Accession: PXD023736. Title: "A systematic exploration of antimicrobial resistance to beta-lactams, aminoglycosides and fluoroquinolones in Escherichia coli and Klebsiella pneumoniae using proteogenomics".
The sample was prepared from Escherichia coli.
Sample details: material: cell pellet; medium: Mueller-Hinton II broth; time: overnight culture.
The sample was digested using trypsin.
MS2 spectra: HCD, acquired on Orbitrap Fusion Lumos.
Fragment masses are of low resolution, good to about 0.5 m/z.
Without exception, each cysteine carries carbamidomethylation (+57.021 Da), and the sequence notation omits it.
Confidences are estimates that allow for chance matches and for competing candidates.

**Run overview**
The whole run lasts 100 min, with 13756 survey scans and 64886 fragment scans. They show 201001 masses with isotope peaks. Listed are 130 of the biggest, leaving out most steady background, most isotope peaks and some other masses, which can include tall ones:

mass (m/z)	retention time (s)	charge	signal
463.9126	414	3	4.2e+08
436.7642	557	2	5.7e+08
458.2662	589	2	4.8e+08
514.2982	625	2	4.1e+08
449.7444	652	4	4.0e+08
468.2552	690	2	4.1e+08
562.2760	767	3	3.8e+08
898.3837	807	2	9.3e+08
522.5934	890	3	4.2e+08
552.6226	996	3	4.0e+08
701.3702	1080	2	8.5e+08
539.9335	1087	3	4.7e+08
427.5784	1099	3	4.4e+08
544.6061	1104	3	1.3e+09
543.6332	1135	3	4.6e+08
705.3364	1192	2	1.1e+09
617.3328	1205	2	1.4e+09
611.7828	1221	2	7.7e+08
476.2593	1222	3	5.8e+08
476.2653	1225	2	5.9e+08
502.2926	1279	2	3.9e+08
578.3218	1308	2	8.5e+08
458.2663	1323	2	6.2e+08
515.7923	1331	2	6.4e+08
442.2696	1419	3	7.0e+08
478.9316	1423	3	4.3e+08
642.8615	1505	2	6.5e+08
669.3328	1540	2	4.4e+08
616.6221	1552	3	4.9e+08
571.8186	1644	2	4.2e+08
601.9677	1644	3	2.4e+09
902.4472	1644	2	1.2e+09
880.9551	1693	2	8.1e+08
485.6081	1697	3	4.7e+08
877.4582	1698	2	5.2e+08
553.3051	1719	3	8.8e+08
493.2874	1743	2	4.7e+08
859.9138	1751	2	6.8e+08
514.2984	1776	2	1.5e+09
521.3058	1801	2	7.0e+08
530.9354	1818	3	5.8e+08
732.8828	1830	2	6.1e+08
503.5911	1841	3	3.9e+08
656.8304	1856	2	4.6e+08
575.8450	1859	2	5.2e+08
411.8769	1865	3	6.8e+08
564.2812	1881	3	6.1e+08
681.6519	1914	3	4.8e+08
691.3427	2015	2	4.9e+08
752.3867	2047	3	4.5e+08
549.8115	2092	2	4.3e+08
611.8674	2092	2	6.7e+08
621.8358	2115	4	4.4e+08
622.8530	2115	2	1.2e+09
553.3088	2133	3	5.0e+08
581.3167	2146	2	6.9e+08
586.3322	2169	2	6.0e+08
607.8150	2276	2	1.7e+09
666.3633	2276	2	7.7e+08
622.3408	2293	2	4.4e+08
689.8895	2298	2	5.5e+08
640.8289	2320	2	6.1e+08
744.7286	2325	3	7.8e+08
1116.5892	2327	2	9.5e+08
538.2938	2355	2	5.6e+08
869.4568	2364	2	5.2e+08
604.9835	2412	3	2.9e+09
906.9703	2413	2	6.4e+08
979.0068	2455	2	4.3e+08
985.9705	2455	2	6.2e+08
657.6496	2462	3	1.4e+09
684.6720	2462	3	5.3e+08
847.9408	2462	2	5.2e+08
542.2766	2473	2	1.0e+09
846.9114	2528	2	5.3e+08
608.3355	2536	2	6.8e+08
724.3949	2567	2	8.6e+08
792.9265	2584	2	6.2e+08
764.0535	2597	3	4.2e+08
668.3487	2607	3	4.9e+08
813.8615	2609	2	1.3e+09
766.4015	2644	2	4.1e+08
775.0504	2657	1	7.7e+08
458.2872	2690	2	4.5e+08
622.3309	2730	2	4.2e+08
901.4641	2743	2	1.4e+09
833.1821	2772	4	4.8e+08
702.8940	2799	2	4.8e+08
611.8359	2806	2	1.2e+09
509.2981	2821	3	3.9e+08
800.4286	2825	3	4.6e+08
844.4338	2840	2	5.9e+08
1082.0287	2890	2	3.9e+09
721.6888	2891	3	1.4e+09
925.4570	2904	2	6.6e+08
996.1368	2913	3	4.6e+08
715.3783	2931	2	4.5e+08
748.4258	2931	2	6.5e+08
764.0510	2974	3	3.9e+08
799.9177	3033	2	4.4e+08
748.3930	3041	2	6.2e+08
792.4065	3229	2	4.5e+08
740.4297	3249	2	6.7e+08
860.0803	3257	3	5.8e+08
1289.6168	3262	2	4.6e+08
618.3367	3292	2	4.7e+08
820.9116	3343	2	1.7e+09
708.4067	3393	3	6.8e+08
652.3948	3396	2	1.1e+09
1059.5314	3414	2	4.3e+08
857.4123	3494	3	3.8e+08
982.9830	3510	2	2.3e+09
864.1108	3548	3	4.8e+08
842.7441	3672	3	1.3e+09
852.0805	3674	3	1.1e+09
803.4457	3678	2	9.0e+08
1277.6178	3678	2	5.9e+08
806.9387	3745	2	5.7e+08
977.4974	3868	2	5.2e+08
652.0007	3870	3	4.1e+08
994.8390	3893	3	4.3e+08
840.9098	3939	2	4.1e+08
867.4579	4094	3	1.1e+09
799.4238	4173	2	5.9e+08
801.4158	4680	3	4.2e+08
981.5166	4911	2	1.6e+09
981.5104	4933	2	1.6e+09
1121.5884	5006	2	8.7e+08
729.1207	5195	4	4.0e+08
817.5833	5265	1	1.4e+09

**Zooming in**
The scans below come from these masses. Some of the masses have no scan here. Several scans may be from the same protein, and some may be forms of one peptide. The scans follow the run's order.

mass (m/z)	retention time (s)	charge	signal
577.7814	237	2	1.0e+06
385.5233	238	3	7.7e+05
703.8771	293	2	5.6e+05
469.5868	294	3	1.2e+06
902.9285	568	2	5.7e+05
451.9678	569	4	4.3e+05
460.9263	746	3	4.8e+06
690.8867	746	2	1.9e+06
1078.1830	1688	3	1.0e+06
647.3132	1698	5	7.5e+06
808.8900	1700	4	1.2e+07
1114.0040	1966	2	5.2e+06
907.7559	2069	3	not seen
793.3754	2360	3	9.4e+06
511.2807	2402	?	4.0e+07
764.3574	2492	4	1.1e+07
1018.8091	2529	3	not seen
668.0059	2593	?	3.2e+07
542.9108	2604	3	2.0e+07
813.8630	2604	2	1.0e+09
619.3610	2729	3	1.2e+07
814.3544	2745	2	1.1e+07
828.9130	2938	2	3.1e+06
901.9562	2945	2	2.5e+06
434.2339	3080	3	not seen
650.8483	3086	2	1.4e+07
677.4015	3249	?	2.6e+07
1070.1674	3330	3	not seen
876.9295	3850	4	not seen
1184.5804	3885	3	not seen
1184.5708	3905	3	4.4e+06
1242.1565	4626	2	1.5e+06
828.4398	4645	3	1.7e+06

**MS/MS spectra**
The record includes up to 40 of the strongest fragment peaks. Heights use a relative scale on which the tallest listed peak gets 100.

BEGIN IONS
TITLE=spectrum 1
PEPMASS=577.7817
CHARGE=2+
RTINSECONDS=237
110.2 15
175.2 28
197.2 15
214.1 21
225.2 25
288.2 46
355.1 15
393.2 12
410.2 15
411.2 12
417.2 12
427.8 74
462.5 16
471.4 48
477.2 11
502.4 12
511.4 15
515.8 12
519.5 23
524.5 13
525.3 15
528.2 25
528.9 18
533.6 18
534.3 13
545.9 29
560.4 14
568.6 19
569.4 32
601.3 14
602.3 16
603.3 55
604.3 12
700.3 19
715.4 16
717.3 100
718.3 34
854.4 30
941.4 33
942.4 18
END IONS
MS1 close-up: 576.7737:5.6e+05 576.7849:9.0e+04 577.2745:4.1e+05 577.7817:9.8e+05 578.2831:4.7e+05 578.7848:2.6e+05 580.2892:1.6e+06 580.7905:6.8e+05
Possible sequences:
1) VNSHNGEELR (99%)
Protein: Phosphoribosylformylglycinamidine synthase (purL, Q8XA46)
What each peak is:
175.2,y1
288.2,y2
417.2,y3
603.3,y5
717.3,y6
854.4,y7
427.8,y7^2
941.4,y8
471.4,y8^2
214.1,b2
700.3,y6-NH3
197.2,b2-NH3
534.3,b5-H2O
410.2,a4
528.2,y4-H2O or y9^2
568.6,p-H2O^2
110.2,imm. H
604.3,y5+i
718.3,y6+i
942.4,y8+i

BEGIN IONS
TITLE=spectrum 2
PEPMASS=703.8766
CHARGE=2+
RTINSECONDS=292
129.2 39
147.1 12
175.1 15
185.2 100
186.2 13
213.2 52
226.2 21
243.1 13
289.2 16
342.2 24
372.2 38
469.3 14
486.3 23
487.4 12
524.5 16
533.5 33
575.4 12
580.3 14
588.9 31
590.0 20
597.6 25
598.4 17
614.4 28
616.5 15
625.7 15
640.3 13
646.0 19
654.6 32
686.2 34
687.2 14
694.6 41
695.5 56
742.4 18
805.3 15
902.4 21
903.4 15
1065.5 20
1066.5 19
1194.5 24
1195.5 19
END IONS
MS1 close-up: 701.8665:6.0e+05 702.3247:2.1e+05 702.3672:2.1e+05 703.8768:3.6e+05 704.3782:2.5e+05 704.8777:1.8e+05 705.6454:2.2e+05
Possible sequences:
1) VIEYCKKNPQK (99%)
Protein: Acid stress chaperone HdeB (hdeB, P0AET2)
What each peak is:
147.1,y1
372.2,y3
486.3,y4
614.4,y5
742.4,y6
902.4,y7
1065.5,y8
533.5,y8^2
1194.5,y9
654.6,y10^2
213.2,b2
342.2,b3
129.2,y1-H2O
588.9,y9-H2O^2
185.2,a2
694.6,p-H2O^2
1195.5,y9+i

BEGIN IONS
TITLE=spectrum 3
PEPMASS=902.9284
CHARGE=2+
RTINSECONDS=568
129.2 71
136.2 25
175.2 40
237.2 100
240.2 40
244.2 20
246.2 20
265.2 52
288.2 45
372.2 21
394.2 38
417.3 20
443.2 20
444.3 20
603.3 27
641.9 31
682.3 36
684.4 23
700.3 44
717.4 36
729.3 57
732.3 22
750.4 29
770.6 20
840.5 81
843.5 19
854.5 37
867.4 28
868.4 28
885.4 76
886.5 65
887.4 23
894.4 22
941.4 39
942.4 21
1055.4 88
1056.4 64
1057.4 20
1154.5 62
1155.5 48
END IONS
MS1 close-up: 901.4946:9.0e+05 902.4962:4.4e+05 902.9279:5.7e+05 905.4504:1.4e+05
Compared with scan 1, this peptide measures about 650.29 Da heavier. The peaks in common include that scan's y1, y2, y3, y5, y6, y7 and y8.
Possible sequences:
1) TYEEKVNSHNGEELR (99%)
Protein: Phosphoribosylformylglycinamidine synthase (purL, Q8XA46)
What each peak is:
175.2,y1
288.2,y2
417.3,y3
603.3,y5
717.4,y6
854.5,y7
941.4,y8
1055.4,y9
1154.5,y10
641.9,y11^2
265.2,b2
394.2,b3
750.4,b6
700.3,y6-NH3
843.5,y14-H2O^2
732.3,b6-H2O
237.2,a2
136.2,imm. Y
942.4,y8+i
1056.4,y9+i
1155.5,y10+i

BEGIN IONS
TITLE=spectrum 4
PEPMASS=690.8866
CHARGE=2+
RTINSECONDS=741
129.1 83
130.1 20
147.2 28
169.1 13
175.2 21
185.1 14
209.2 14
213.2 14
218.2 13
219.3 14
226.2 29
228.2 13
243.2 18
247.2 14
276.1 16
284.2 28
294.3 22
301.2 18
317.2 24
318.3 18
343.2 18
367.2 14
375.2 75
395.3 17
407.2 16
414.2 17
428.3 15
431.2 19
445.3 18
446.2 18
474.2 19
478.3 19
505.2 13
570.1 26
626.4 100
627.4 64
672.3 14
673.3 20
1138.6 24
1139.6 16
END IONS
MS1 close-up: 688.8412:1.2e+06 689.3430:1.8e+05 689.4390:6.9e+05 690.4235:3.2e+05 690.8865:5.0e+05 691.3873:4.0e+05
Possible sequences:
1) KNPQKNLYTFK (99%)
Protein: Acid stress chaperone HdeB (hdeB, P0AET2)
What each peak is:
147.2,y1
294.3,y2
395.3,y3
1138.6,y9
570.1,y9^2
243.2,b2
129.1,y1-H2O
276.1,y2-H2O
226.2,b2-NH3
1139.6,y9+i

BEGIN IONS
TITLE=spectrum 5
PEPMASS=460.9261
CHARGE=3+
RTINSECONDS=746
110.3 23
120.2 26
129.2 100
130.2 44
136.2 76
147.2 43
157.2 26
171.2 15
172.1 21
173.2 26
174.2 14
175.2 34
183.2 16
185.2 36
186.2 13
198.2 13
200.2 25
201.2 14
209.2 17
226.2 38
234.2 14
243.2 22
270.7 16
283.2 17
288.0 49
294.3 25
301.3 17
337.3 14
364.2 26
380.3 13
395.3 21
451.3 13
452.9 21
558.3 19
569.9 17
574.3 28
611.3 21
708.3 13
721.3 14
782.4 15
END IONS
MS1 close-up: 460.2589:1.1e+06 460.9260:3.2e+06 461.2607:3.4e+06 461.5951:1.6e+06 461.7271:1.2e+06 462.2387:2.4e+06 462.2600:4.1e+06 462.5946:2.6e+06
The same neutral mass as scan 4, in a different charge state and at about the same time. Shared peaks include scan 4's b2, y1, y2, y3 and y9^2.
Possible sequences:
1) KNPQKNLYTFK (99%)
Protein: Acid stress chaperone HdeB (hdeB, P0AET2)
What each peak is:
147.2,y1
294.3,y2
395.3,y3
198.2,y3^2
558.3,y4
569.9,y9^2
243.2,b2
129.2,y1-H2O
451.3,b4-NH3
120.2,imm. F
136.2,imm. Y

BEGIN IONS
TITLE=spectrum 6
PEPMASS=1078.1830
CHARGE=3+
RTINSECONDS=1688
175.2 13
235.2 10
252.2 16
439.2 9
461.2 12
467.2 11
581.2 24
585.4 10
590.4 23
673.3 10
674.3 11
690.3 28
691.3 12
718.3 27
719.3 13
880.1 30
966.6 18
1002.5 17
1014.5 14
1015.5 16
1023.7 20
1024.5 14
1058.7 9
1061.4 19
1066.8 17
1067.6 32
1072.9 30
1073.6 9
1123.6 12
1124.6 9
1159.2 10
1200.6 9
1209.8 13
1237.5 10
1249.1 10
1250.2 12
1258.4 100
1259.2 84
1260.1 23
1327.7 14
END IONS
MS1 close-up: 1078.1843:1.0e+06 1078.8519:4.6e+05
Possible sequences:
1) VETHNHPTAISPW(+3.99)PGAATGSGGEIRDEGATGR (35%)
Protein: Phosphoribosylformylglycinamidine synthase (purL, Q8XA46), if the peptide is right
What each peak is:
175.2,y1
461.2,y5
590.4,y6
880.1,y19^2
1023.7,y21^2
1123.6,y23^2
1159.2,y24^2
1209.8,y25^2
1258.4,y26^2
1002.5,y30^3
467.2,b4
581.2,b5
718.3,b6
1249.1,y26-H2O^2
439.2,a4
690.3,a6
1200.6,y12-NH3 or y25-H2O^2
719.3,b6+i

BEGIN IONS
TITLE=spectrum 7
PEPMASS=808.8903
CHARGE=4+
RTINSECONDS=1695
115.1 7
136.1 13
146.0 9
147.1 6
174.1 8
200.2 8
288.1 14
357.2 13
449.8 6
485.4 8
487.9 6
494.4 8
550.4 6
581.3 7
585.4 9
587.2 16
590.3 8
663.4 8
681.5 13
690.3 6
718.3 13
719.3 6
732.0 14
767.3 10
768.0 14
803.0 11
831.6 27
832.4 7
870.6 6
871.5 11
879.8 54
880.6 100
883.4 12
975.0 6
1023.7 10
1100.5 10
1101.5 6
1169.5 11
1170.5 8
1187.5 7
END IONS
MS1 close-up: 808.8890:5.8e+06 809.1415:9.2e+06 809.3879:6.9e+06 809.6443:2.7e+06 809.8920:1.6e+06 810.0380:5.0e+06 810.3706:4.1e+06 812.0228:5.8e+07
Possible sequences:
1) VETHNHPTAISPW(+3.99)PGAATGSGGEIRDEGATGR (40%)
Protein: Phosphoribosylformylglycinamidine synthase (purL, Q8XA46), if the peptide is right
What each peak is:
590.3,y6
487.9,y9^2
681.5,y14^2
732.0,y15^2
767.3,y16^2
803.0,y17^2
831.6,y18^2
879.8,y19^2
587.2,y19^3
975.0,y20^2
1023.7,y21^2
115.1,b2^2
581.3,b5
718.3,b6
494.4,b9^2
1100.5,b10
1187.5,b11
1169.5,b11-H2O
690.3,a6
719.3,b6+i
1101.5,b10+i

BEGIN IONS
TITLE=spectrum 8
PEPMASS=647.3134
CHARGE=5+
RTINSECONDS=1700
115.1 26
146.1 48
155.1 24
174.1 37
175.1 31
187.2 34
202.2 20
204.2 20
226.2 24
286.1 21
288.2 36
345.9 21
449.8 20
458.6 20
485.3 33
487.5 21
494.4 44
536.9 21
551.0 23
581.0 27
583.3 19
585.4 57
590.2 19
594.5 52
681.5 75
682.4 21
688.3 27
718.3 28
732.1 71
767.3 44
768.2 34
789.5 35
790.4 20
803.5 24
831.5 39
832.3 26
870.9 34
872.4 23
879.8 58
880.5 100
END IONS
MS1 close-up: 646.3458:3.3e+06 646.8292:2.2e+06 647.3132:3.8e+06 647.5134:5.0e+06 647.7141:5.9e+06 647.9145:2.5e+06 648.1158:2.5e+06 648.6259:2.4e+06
Possible sequences:
1) VETHNHPTAISPW(+3.99)PGAATGSGGEIRDEGATGR (85%)
Protein: Phosphoribosylformylglycinamidine synthase (purL, Q8XA46)
What each peak is:
590.2,y6
681.5,y14^2
732.1,y15^2
767.3,y16^2
831.5,y18^2
879.8,y19^2
115.1,b2^2
718.3,b6
458.6,b8^2
494.4,b9^2
551.0,b10^2
594.5,b11^2
688.3,y7-NH3

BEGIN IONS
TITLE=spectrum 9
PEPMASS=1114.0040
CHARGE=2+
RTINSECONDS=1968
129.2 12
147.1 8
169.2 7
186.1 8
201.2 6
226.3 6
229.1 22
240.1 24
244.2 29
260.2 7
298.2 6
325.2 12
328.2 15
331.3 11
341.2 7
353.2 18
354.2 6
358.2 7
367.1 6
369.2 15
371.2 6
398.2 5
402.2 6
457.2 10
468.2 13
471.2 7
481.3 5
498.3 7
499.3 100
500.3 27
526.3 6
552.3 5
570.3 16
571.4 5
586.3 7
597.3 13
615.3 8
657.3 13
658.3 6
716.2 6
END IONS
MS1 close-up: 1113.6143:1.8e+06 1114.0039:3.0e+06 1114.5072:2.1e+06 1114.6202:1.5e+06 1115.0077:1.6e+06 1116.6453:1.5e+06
Possible sequences:
1) ANESAKDM(+15.99)TCQEFIDLNPK (99%)
Protein: Acid stress chaperone HdeB (hdeB, P0AET2)
What each peak is:
147.1,y1
244.2,y2
358.2,y3
471.2,y4
586.3,y5
552.3,y9^2
186.1,b2
402.2,b4
716.2,b7
129.2,y1-H2O
341.2,y3-NH3
169.2,b2-NH3
298.2,b3-NH3

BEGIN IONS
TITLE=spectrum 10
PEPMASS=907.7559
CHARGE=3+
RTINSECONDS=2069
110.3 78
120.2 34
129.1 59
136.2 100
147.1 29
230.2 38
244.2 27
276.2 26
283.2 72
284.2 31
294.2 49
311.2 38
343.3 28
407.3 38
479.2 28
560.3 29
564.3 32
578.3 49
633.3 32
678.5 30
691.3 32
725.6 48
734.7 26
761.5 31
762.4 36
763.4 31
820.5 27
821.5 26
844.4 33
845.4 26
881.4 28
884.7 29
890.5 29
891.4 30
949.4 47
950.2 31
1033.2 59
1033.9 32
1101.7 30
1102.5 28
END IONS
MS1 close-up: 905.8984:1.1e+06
Possible sequences:
1) YFADHETGRYDFHQEPAHILM(+15.99)K (99%)
Protein: Phosphoribosylformylglycinamidine synthase (purL, Q8XA46)
What each peak is:
147.1,y1
294.2,y2
407.3,y3
311.2,b2
678.5,b11^2
820.5,b13^2
884.7,b14^2
949.4,b15^2
633.3,b15^3
1033.2,b17^2
1101.7,b18^2
734.7,b18^3
129.1,y1-H2O
276.2,y2-H2O
479.2,b4-H2O
283.2,a2
110.3,imm. H
120.2,imm. F
136.2,imm. Y

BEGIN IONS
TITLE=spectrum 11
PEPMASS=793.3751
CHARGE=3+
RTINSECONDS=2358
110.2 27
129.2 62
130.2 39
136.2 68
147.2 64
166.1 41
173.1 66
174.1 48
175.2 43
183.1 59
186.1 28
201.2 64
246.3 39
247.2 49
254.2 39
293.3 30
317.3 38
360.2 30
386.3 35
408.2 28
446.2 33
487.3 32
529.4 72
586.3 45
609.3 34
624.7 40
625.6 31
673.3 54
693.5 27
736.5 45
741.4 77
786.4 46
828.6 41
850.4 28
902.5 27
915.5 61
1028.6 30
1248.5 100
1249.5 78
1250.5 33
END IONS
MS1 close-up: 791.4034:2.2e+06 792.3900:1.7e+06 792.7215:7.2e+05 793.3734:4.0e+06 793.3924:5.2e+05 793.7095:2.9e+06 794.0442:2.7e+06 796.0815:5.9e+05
Possible sequences:
1) LSANW(+3.99)M(+15.99)AAAGHPGEDAGLYEAVK (85%)
Protein: Phosphoribosylformylglycinamidine synthase (purL, Q8XA46)
What each peak is:
147.2,y1
246.3,y2
317.3,y3
446.2,y4
609.3,y5
850.4,y8
1248.5,y12
624.7,y12^2
693.5,y13^2
828.6,y17^2
201.2,b2
386.3,b4
129.2,y1-H2O
183.1,b2-H2O
254.2,b3-H2O
173.1,a2
110.2,imm. H
136.2,imm. Y
1249.5,y12+i

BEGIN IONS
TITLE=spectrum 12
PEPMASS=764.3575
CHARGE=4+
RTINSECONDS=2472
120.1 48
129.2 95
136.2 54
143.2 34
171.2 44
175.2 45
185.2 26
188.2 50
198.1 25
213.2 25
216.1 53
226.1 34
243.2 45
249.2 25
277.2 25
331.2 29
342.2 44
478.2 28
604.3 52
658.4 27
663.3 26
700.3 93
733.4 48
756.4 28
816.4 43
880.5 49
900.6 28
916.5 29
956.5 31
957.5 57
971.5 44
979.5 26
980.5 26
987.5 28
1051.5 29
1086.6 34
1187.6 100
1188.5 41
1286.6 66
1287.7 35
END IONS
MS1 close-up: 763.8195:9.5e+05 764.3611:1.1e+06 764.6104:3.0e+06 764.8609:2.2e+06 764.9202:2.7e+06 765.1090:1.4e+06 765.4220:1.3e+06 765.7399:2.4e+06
Possible sequences:
1) NTFETTPDHVLSAYKDNAAVM(+15.99)EGSEVGR (90%)
Protein: Phosphoribosylformylglycinamidine synthase (purL, Q8XA46)
What each peak is:
175.2,y1
331.2,y3
604.3,y6
733.4,y7
880.5,y8
979.5,y9
900.6,y17^2
216.1,b2
198.1,b2-H2O
188.2,a2
120.1,imm. F
136.2,imm. Y

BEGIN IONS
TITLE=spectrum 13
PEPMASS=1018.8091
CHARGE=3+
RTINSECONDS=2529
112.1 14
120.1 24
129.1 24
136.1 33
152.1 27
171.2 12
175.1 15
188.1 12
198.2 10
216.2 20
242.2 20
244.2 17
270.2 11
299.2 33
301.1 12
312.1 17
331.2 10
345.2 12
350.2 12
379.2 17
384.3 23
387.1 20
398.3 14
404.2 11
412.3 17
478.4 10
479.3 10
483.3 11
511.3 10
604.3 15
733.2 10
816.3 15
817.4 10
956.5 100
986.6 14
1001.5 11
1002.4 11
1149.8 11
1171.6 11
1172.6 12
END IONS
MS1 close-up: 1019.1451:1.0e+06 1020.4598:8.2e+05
Same neutral mass as scan 12, in a different charge state. Shared peaks include scan 12's b2, y1, y3, y6 and y7.
Possible sequences:
1) NTFETTPDHVLSAYKDNAAVM(+15.99)EGSEVGR (60%)
Protein: Phosphoribosylformylglycinamidine synthase (purL, Q8XA46), if the peptide is right
What each peak is:
175.1,y1
331.2,y3
604.3,y6
733.2,y7
956.5,y18^2
216.2,b2
198.2,b2-H2O
345.2,b3-H2O
188.1,a2
120.1,imm. F
136.1,imm. Y

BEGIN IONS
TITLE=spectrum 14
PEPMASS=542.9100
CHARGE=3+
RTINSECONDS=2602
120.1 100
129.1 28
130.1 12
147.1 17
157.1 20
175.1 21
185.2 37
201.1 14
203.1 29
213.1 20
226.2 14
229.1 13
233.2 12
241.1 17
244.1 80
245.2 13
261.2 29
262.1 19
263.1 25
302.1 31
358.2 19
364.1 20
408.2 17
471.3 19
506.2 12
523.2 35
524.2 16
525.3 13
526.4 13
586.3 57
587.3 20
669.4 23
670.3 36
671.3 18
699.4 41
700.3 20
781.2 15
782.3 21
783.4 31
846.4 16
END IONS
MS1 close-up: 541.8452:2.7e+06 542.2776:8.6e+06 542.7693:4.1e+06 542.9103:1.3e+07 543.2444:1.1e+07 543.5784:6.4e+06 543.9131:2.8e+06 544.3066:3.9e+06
Against scan 9, this peptide measures about 600.29 Da lighter. Shared peaks include scan 9's y1, y2, y3, y4 and y5.
Possible sequences:
1) DM(+15.99)TCQEFIDLNPK (99%)
Protein: Acid stress chaperone HdeB (hdeB, P0AET2)
What each peak is:
147.1,y1
244.1,y2
358.2,y3
471.3,y4
586.3,y5
699.4,y6
846.4,y7
263.1,b2
364.1,b3
781.2,b6
129.1,y1-H2O
226.2,y2-H2O
506.2,b4-H2O
120.1,imm. F
587.3,y5+i
700.3,y6+i

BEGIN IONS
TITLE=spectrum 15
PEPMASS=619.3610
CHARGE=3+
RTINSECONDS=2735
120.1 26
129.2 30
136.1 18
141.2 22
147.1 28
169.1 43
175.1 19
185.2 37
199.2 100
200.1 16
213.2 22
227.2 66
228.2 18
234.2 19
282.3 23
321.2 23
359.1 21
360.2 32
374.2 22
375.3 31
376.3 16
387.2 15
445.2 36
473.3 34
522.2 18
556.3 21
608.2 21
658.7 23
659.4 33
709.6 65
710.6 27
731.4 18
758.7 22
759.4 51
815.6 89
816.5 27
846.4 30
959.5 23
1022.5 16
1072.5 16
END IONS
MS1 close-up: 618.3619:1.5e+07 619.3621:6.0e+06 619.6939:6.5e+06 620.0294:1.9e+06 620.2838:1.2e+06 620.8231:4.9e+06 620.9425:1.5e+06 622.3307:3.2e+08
Possible sequences:
1) LLLVTPRPGTISPW(+3.99)SSK (85%)
Protein: Phosphoribosylformylglycinamidine synthase (purL, Q8XA46)
What each peak is:
147.1,y1
234.2,y2
321.2,y3
608.2,y5
658.7,y12^2
709.6,y13^2
473.3,y13^3
815.6,y15^2
227.2,b2
129.2,y1-H2O
199.2,a2

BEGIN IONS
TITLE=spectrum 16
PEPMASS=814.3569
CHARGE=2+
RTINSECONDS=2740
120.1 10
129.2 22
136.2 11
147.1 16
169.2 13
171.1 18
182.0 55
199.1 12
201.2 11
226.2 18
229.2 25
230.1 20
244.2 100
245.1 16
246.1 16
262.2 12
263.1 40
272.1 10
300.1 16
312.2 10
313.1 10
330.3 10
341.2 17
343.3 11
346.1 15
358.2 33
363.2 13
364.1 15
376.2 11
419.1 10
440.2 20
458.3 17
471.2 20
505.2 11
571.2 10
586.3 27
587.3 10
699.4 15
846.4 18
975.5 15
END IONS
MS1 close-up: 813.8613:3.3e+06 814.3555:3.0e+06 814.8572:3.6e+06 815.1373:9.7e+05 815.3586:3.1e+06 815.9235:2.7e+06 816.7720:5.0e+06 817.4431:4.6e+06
Possible sequences:
1) DM(+15.99)TCQEFIDLNPK at M+1 (75%)
2) DM(+15.99)TCQ(+0.98)EFIDLNPK (15%)
The 1 Da shift has two readings: isotope or deamidation.
Protein: Acid stress chaperone HdeB (hdeB, P0AET2)
What each peak is for the first candidate:
147.1,y1
244.2,y2
358.2,y3
471.2,y4
586.3,y5
699.4,y6
846.4,y7
975.5,y8
263.1,b2
364.1,b3
226.2,y2-H2O
346.1,b3-H2O
341.2,y3-NH3 or y6-H2O^2
120.1,imm. F
587.3,y5+i

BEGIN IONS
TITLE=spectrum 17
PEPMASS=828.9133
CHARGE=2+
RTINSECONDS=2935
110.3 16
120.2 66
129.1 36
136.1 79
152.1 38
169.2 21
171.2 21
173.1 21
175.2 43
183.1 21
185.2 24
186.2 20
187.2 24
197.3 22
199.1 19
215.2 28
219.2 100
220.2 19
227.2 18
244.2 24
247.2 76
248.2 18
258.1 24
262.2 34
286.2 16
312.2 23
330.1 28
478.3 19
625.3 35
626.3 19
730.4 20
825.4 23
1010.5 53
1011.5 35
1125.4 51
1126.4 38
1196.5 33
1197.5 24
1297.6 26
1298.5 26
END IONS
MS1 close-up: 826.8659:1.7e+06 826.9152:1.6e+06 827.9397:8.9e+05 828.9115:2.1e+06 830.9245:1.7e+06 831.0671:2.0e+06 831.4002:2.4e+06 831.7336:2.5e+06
Possible sequences:
1) FVITAN(+0.98)GQTVFSESR (95%)
Protein: Phosphoribosylformylglycinamidine synthase (purL, Q8XA46)
What each peak is:
175.2,y1
262.2,y2
478.3,y4
625.3,y5
825.4,y7
1010.5,y9
1125.4,y10
1196.5,y11
1297.6,y12
247.2,b2
244.2,y2-H2O
219.2,a2
626.3,y5+i
1011.5,y9+i
1126.4,y10+i
1197.5,y11+i
1298.5,y12+i

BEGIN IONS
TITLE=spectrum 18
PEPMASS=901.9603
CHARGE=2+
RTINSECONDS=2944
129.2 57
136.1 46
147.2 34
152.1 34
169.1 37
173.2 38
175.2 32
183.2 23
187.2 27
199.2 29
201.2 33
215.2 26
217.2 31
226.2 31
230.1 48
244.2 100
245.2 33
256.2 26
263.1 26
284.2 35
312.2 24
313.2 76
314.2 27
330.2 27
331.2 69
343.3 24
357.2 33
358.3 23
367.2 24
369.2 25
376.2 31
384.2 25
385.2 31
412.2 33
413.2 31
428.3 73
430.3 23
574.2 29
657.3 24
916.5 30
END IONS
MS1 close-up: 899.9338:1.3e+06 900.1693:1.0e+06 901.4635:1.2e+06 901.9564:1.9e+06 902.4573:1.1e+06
Possible sequences:
1) GGDTVTLNETDLTQIPK at M+1 (45%)
2) GGDTVTLNETDLTQ(+0.98)IPK (35%)
3) GGDTVTLN(+0.98)ETDLTQIPK (5%)
Protein: Acid stress chaperone HdeB (hdeB, P0AET2)
What each peak is for the first candidate:
147.2,y1
244.2,y2
357.2,y3
230.1,b3
331.2,b4
430.3,b5
129.2,y1-H2O
226.2,y2-H2O
313.2,b4-H2O
412.2,b5-H2O

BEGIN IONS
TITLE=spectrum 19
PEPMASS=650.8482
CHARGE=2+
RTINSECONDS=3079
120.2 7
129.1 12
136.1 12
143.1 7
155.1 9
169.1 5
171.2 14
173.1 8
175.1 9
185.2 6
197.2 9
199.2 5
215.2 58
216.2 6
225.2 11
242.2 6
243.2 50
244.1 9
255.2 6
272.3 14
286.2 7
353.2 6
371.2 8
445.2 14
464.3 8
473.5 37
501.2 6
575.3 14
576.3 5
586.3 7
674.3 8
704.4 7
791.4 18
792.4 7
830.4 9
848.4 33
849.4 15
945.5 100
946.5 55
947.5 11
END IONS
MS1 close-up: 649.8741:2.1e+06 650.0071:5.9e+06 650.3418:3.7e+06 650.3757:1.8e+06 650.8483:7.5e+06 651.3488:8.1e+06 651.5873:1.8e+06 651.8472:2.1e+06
Possible sequences:
1) ELIPGSELW(+3.99)PR (90%)
Protein: Phosphoribosylformylglycinamidine synthase (purL, Q8XA46)
What each peak is:
175.1,y1
272.3,y2
575.3,y4
704.4,y5
791.4,y6
848.4,y7
945.5,y8
473.5,y8^2
586.3,y10^2
243.2,b2
255.2,y2-NH3
445.2,y3-NH3
830.4,y7-H2O
464.3,y8-H2O^2
225.2,b2-H2O
215.2,a2
576.3,y4+i
792.4,y6+i
849.4,y7+i
946.5,y8+i

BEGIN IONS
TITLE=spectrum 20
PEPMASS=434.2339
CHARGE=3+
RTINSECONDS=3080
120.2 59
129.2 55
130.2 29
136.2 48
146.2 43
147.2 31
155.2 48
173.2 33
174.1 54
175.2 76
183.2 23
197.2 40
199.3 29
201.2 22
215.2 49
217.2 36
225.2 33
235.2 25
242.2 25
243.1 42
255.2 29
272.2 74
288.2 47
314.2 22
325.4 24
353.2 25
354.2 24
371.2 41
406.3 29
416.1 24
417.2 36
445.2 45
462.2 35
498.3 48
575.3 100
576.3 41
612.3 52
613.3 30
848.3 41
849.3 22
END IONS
Same neutral mass as scan 19, at another charge and at about the same time. Recurring here: that scan's b2, y1, y2, y4 and y7.
Possible sequences:
1) ELIPGSELW(+3.99)PR (90%)
Protein: Phosphoribosylformylglycinamidine synthase (purL, Q8XA46)
What each peak is:
175.2,y1
272.2,y2
462.2,y3
575.3,y4
353.2,y5^2
848.3,y7
243.1,b2
255.2,y2-NH3
215.2,a2
416.1,y7-H2O^2 or y7-NH3^2
576.3,y4+i
849.3,y7+i

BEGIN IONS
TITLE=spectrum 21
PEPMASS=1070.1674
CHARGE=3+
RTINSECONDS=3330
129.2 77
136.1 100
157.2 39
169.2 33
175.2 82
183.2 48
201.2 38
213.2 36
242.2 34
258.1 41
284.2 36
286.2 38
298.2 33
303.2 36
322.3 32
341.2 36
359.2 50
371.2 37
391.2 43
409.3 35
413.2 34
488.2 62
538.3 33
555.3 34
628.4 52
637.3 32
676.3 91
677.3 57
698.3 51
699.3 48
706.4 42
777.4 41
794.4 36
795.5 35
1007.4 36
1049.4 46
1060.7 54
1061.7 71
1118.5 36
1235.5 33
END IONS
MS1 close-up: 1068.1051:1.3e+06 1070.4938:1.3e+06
Possible sequences:
1) QPVTEQEIASYYEQNKNNFM(+15.99)TPEQFR at M+1 (35%)
Protein: Periplasmic chaperone PpiD (ppiD, P0ADY1), if the peptide is right
What each peak is:
175.2,y1
322.3,y2
676.3,y5
777.4,y6
555.3,b5
157.2,y1-H2O
136.1,imm. Y

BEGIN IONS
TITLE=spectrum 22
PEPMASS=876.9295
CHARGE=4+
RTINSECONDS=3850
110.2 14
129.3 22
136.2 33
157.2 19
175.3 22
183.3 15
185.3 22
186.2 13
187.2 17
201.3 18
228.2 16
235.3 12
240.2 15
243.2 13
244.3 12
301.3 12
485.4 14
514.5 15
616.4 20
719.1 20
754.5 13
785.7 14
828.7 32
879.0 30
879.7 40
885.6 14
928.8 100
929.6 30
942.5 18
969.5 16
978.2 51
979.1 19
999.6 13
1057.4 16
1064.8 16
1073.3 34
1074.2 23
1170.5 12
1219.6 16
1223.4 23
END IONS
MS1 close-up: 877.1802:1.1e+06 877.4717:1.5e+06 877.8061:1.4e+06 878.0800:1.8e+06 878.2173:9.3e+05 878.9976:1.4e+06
Possible sequences:
1) LPVHNIYAEYVHFADLNAPLNDDEHAQLER at M+1 (10%)
2) LPVHN(+0.98)IYAEYVHFADLNAPLNDDEHAQLER (10%)
3) LPVHNIYAEYVHFADLN(+0.98)APLNDDEHAQLER (10%)
Protein: Phosphoribosylformylglycinamidine synthase (purL, Q8XA46), if the peptide is right
What each peak is for the first candidate:
175.3,y1
616.4,y5
885.6,b15^2
157.2,y1-H2O
183.3,a2
719.1,b12^2 or y12^2
110.2,imm. H
136.2,imm. Y

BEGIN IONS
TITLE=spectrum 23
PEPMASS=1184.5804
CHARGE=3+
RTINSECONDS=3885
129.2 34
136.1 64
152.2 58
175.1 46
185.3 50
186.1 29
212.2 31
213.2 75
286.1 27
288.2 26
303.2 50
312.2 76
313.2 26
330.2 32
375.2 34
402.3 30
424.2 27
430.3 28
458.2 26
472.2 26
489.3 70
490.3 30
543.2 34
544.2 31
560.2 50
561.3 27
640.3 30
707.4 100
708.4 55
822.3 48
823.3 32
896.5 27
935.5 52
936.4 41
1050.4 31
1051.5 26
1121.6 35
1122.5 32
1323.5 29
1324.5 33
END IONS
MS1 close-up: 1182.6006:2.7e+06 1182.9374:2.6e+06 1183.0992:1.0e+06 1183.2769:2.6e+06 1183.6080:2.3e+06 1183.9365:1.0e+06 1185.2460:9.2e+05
Possible sequences:
1) LVVLGGPAM(+15.99)NIGLGGGAASSM(+15.99)ASGQSDADLDFASVQR (90%)
Protein: Phosphoribosylformylglycinamidine synthase (purL, Q8XA46)
What each peak is:
175.1,y1
303.2,y2
152.2,y2^2
402.3,y3
489.3,y4
560.2,y5
822.3,y7
935.5,y8
1050.4,y9
1121.6,y10
1323.5,y12
213.2,b2
312.2,b3
286.1,y2-NH3
472.2,y4-NH3
543.2,y5-NH3
185.3,a2
707.4,y6 or b8
490.3,y4+i
823.3,y7+i

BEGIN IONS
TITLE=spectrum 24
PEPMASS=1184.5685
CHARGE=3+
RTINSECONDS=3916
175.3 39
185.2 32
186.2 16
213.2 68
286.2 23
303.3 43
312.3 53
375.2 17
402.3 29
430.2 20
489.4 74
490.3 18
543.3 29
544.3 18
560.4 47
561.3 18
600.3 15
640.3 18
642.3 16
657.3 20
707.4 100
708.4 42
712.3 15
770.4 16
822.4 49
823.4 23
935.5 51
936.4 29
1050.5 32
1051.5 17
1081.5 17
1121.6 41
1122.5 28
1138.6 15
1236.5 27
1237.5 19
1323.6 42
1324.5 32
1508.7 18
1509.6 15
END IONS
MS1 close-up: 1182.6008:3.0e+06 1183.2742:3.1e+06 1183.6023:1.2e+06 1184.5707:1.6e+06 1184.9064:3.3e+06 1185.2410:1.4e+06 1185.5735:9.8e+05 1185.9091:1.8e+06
Same precursor as scan 23. Shared peaks include scan 23's y3, y4, y5, y7, y8, y9, y10 and y12.
Possible sequences:
1) LVVLGGPAM(+15.99)NIGLGGGAASSM(+15.99)ASGQSDADLDFASVQR (90%)
Protein: Phosphoribosylformylglycinamidine synthase (purL, Q8XA46)
What each peak is:
175.3,y1
303.3,y2
402.3,y3
489.4,y4
560.4,y5
707.4,y6
822.4,y7
935.5,y8
1050.5,y9
1121.6,y10
1236.5,y11
1323.6,y12
1508.7,y14
213.2,b2
312.3,b3
1081.5,b11
1138.6,b12
286.2,y2-NH3
543.3,y5-NH3
185.2,a2
490.3,y4+i
561.3,y5+i
708.4,y6+i
823.4,y7+i
936.4,y8+i
1051.5,y9+i
1237.5,y11+i
1324.5,y12+i
1509.6,y14+i

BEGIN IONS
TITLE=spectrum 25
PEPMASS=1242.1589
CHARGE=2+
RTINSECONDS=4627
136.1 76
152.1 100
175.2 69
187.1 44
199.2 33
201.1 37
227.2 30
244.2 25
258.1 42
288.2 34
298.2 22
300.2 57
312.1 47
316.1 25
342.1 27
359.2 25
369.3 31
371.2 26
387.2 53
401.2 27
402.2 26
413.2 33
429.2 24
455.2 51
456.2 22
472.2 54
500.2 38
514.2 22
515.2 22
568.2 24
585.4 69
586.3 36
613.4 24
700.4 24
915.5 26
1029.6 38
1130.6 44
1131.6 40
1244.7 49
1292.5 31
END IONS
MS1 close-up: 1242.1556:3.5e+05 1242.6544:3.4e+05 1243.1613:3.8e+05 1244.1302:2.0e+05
Possible sequences:
1) AEGEILLDGDNILTNSQDIALLR (99%)
Protein: Phosphate import ATP-binding protein PstB (pstB, P0AAH2)
What each peak is:
175.2,y1
288.2,y2
401.2,y3
472.2,y4
585.4,y5
700.4,y6
915.5,y8
1029.6,y9
1130.6,y10
201.1,b2
258.1,b3
387.2,b4
500.2,b5
613.4,b6
359.2,a4
586.3,y5+i

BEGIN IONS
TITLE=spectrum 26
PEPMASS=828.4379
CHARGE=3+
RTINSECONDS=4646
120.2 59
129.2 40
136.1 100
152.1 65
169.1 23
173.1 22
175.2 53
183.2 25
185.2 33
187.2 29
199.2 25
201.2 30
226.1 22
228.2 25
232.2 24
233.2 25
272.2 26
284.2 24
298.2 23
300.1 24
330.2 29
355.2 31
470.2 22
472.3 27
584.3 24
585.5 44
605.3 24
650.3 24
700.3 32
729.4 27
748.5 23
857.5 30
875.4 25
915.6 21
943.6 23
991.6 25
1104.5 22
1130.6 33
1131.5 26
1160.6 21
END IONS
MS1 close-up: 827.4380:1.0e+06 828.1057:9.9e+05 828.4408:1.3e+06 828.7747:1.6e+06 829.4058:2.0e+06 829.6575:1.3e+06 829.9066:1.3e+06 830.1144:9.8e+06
The same neutral mass as scan 25, in a different charge state and at about the same time. Recurring here: scan 25's b2, y1, y4, y5, y6, y8 and y10.
Possible sequences:
1) AEGEILLDGDNILTNSQDIALLR (90%)
Protein: Phosphate import ATP-binding protein PstB (pstB, P0AAH2)
What each peak is:
175.2,y1
472.3,y4
585.5,y5
700.3,y6
915.6,y8
1130.6,y10
201.2,b2
173.1,a2
1131.5,y10+i

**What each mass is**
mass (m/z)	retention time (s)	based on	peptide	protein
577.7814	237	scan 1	VNSHNGEELR	purL
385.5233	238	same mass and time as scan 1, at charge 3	VNSHNGEELR	purL
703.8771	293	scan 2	VIEYCKKNPQK	hdeB
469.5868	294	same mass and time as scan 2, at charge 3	VIEYCKKNPQK	hdeB
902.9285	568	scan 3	TYEEKVNSHNGEELR	purL
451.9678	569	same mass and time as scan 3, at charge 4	TYEEKVNSHNGEELR	purL
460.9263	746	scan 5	KNPQKNLYTFK	hdeB
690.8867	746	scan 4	KNPQKNLYTFK	hdeB
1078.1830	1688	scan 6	VETHNHPTAISPW(+3.99)PGAATGSGGEIRDEGATGR (only a guess)	purL, if the peptide is right
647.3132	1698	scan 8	VETHNHPTAISPW(+3.99)PGAATGSGGEIRDEGATGR	purL
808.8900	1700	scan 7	VETHNHPTAISPW(+3.99)PGAATGSGGEIRDEGATGR (only a guess)	purL, if the peptide is right
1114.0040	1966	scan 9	ANESAKDM(+15.99)TCQEFIDLNPK	hdeB
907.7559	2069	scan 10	YFADHETGRYDFHQEPAHILM(+15.99)K	purL
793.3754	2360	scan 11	LSANW(+3.99)M(+15.99)AAAGHPGEDAGLYEAVK	purL
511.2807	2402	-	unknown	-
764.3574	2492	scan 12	NTFETTPDHVLSAYKDNAAVM(+15.99)EGSEVGR	purL
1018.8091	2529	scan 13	NTFETTPDHVLSAYKDNAAVM(+15.99)EGSEVGR (uncertain)	purL, if the peptide is right
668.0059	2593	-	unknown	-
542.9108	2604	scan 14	DM(+15.99)TCQEFIDLNPK	hdeB
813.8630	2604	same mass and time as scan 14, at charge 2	DM(+15.99)TCQEFIDLNPK	hdeB
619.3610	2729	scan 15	LLLVTPRPGTISPW(+3.99)SSK	purL
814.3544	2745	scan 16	DM(+15.99)TCQEFIDLNPK at M+1 (uncertain)	hdeB
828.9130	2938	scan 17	FVITAN(+0.98)GQTVFSESR	purL
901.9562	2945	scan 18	GGDTVTLNETDLTQIPK at M+1 (modification uncertain)	hdeB
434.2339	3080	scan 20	ELIPGSELW(+3.99)PR	purL
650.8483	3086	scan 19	ELIPGSELW(+3.99)PR	purL
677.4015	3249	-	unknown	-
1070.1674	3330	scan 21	QPVTEQEIASYYEQNKNNFM(+15.99)TPEQFR at M+1 (only a guess)	ppiD, if the peptide is right
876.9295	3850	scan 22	LPVHNIYAEYVHFADLNAPLNDDEHAQLER at M+1 (only a guess)	purL, if the peptide is right
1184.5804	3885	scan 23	LVVLGGPAM(+15.99)NIGLGGGAASSM(+15.99)ASGQSDADLDFASVQR	purL
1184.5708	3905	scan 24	LVVLGGPAM(+15.99)NIGLGGGAASSM(+15.99)ASGQSDADLDFASVQR	purL
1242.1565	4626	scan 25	AEGEILLDGDNILTNSQDIALLR	pstB
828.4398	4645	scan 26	AEGEILLDGDNILTNSQDIALLR	pstB

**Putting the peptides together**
- Scans 1, 3, 8, 10, 11, 12, 15, 17, 19, 20, 23 and 24: 10 peptides of Phosphoribosylformylglycinamidine synthase (purL, Q8XA46). These scans cover residues 74-90, 243-324, 391-405, 436-472, 736-758, 964-978 and 1146-1156 of its 1295 residues. Scans 6, 7, 13 and 22 may belong here too.
- Scans 2, 4, 5, 9, 14, 16 and 18: 5 peptides of Acid stress chaperone HdeB (hdeB, P0AET2). These scans cover residues 30-48 and 66-99 of its 108 residues.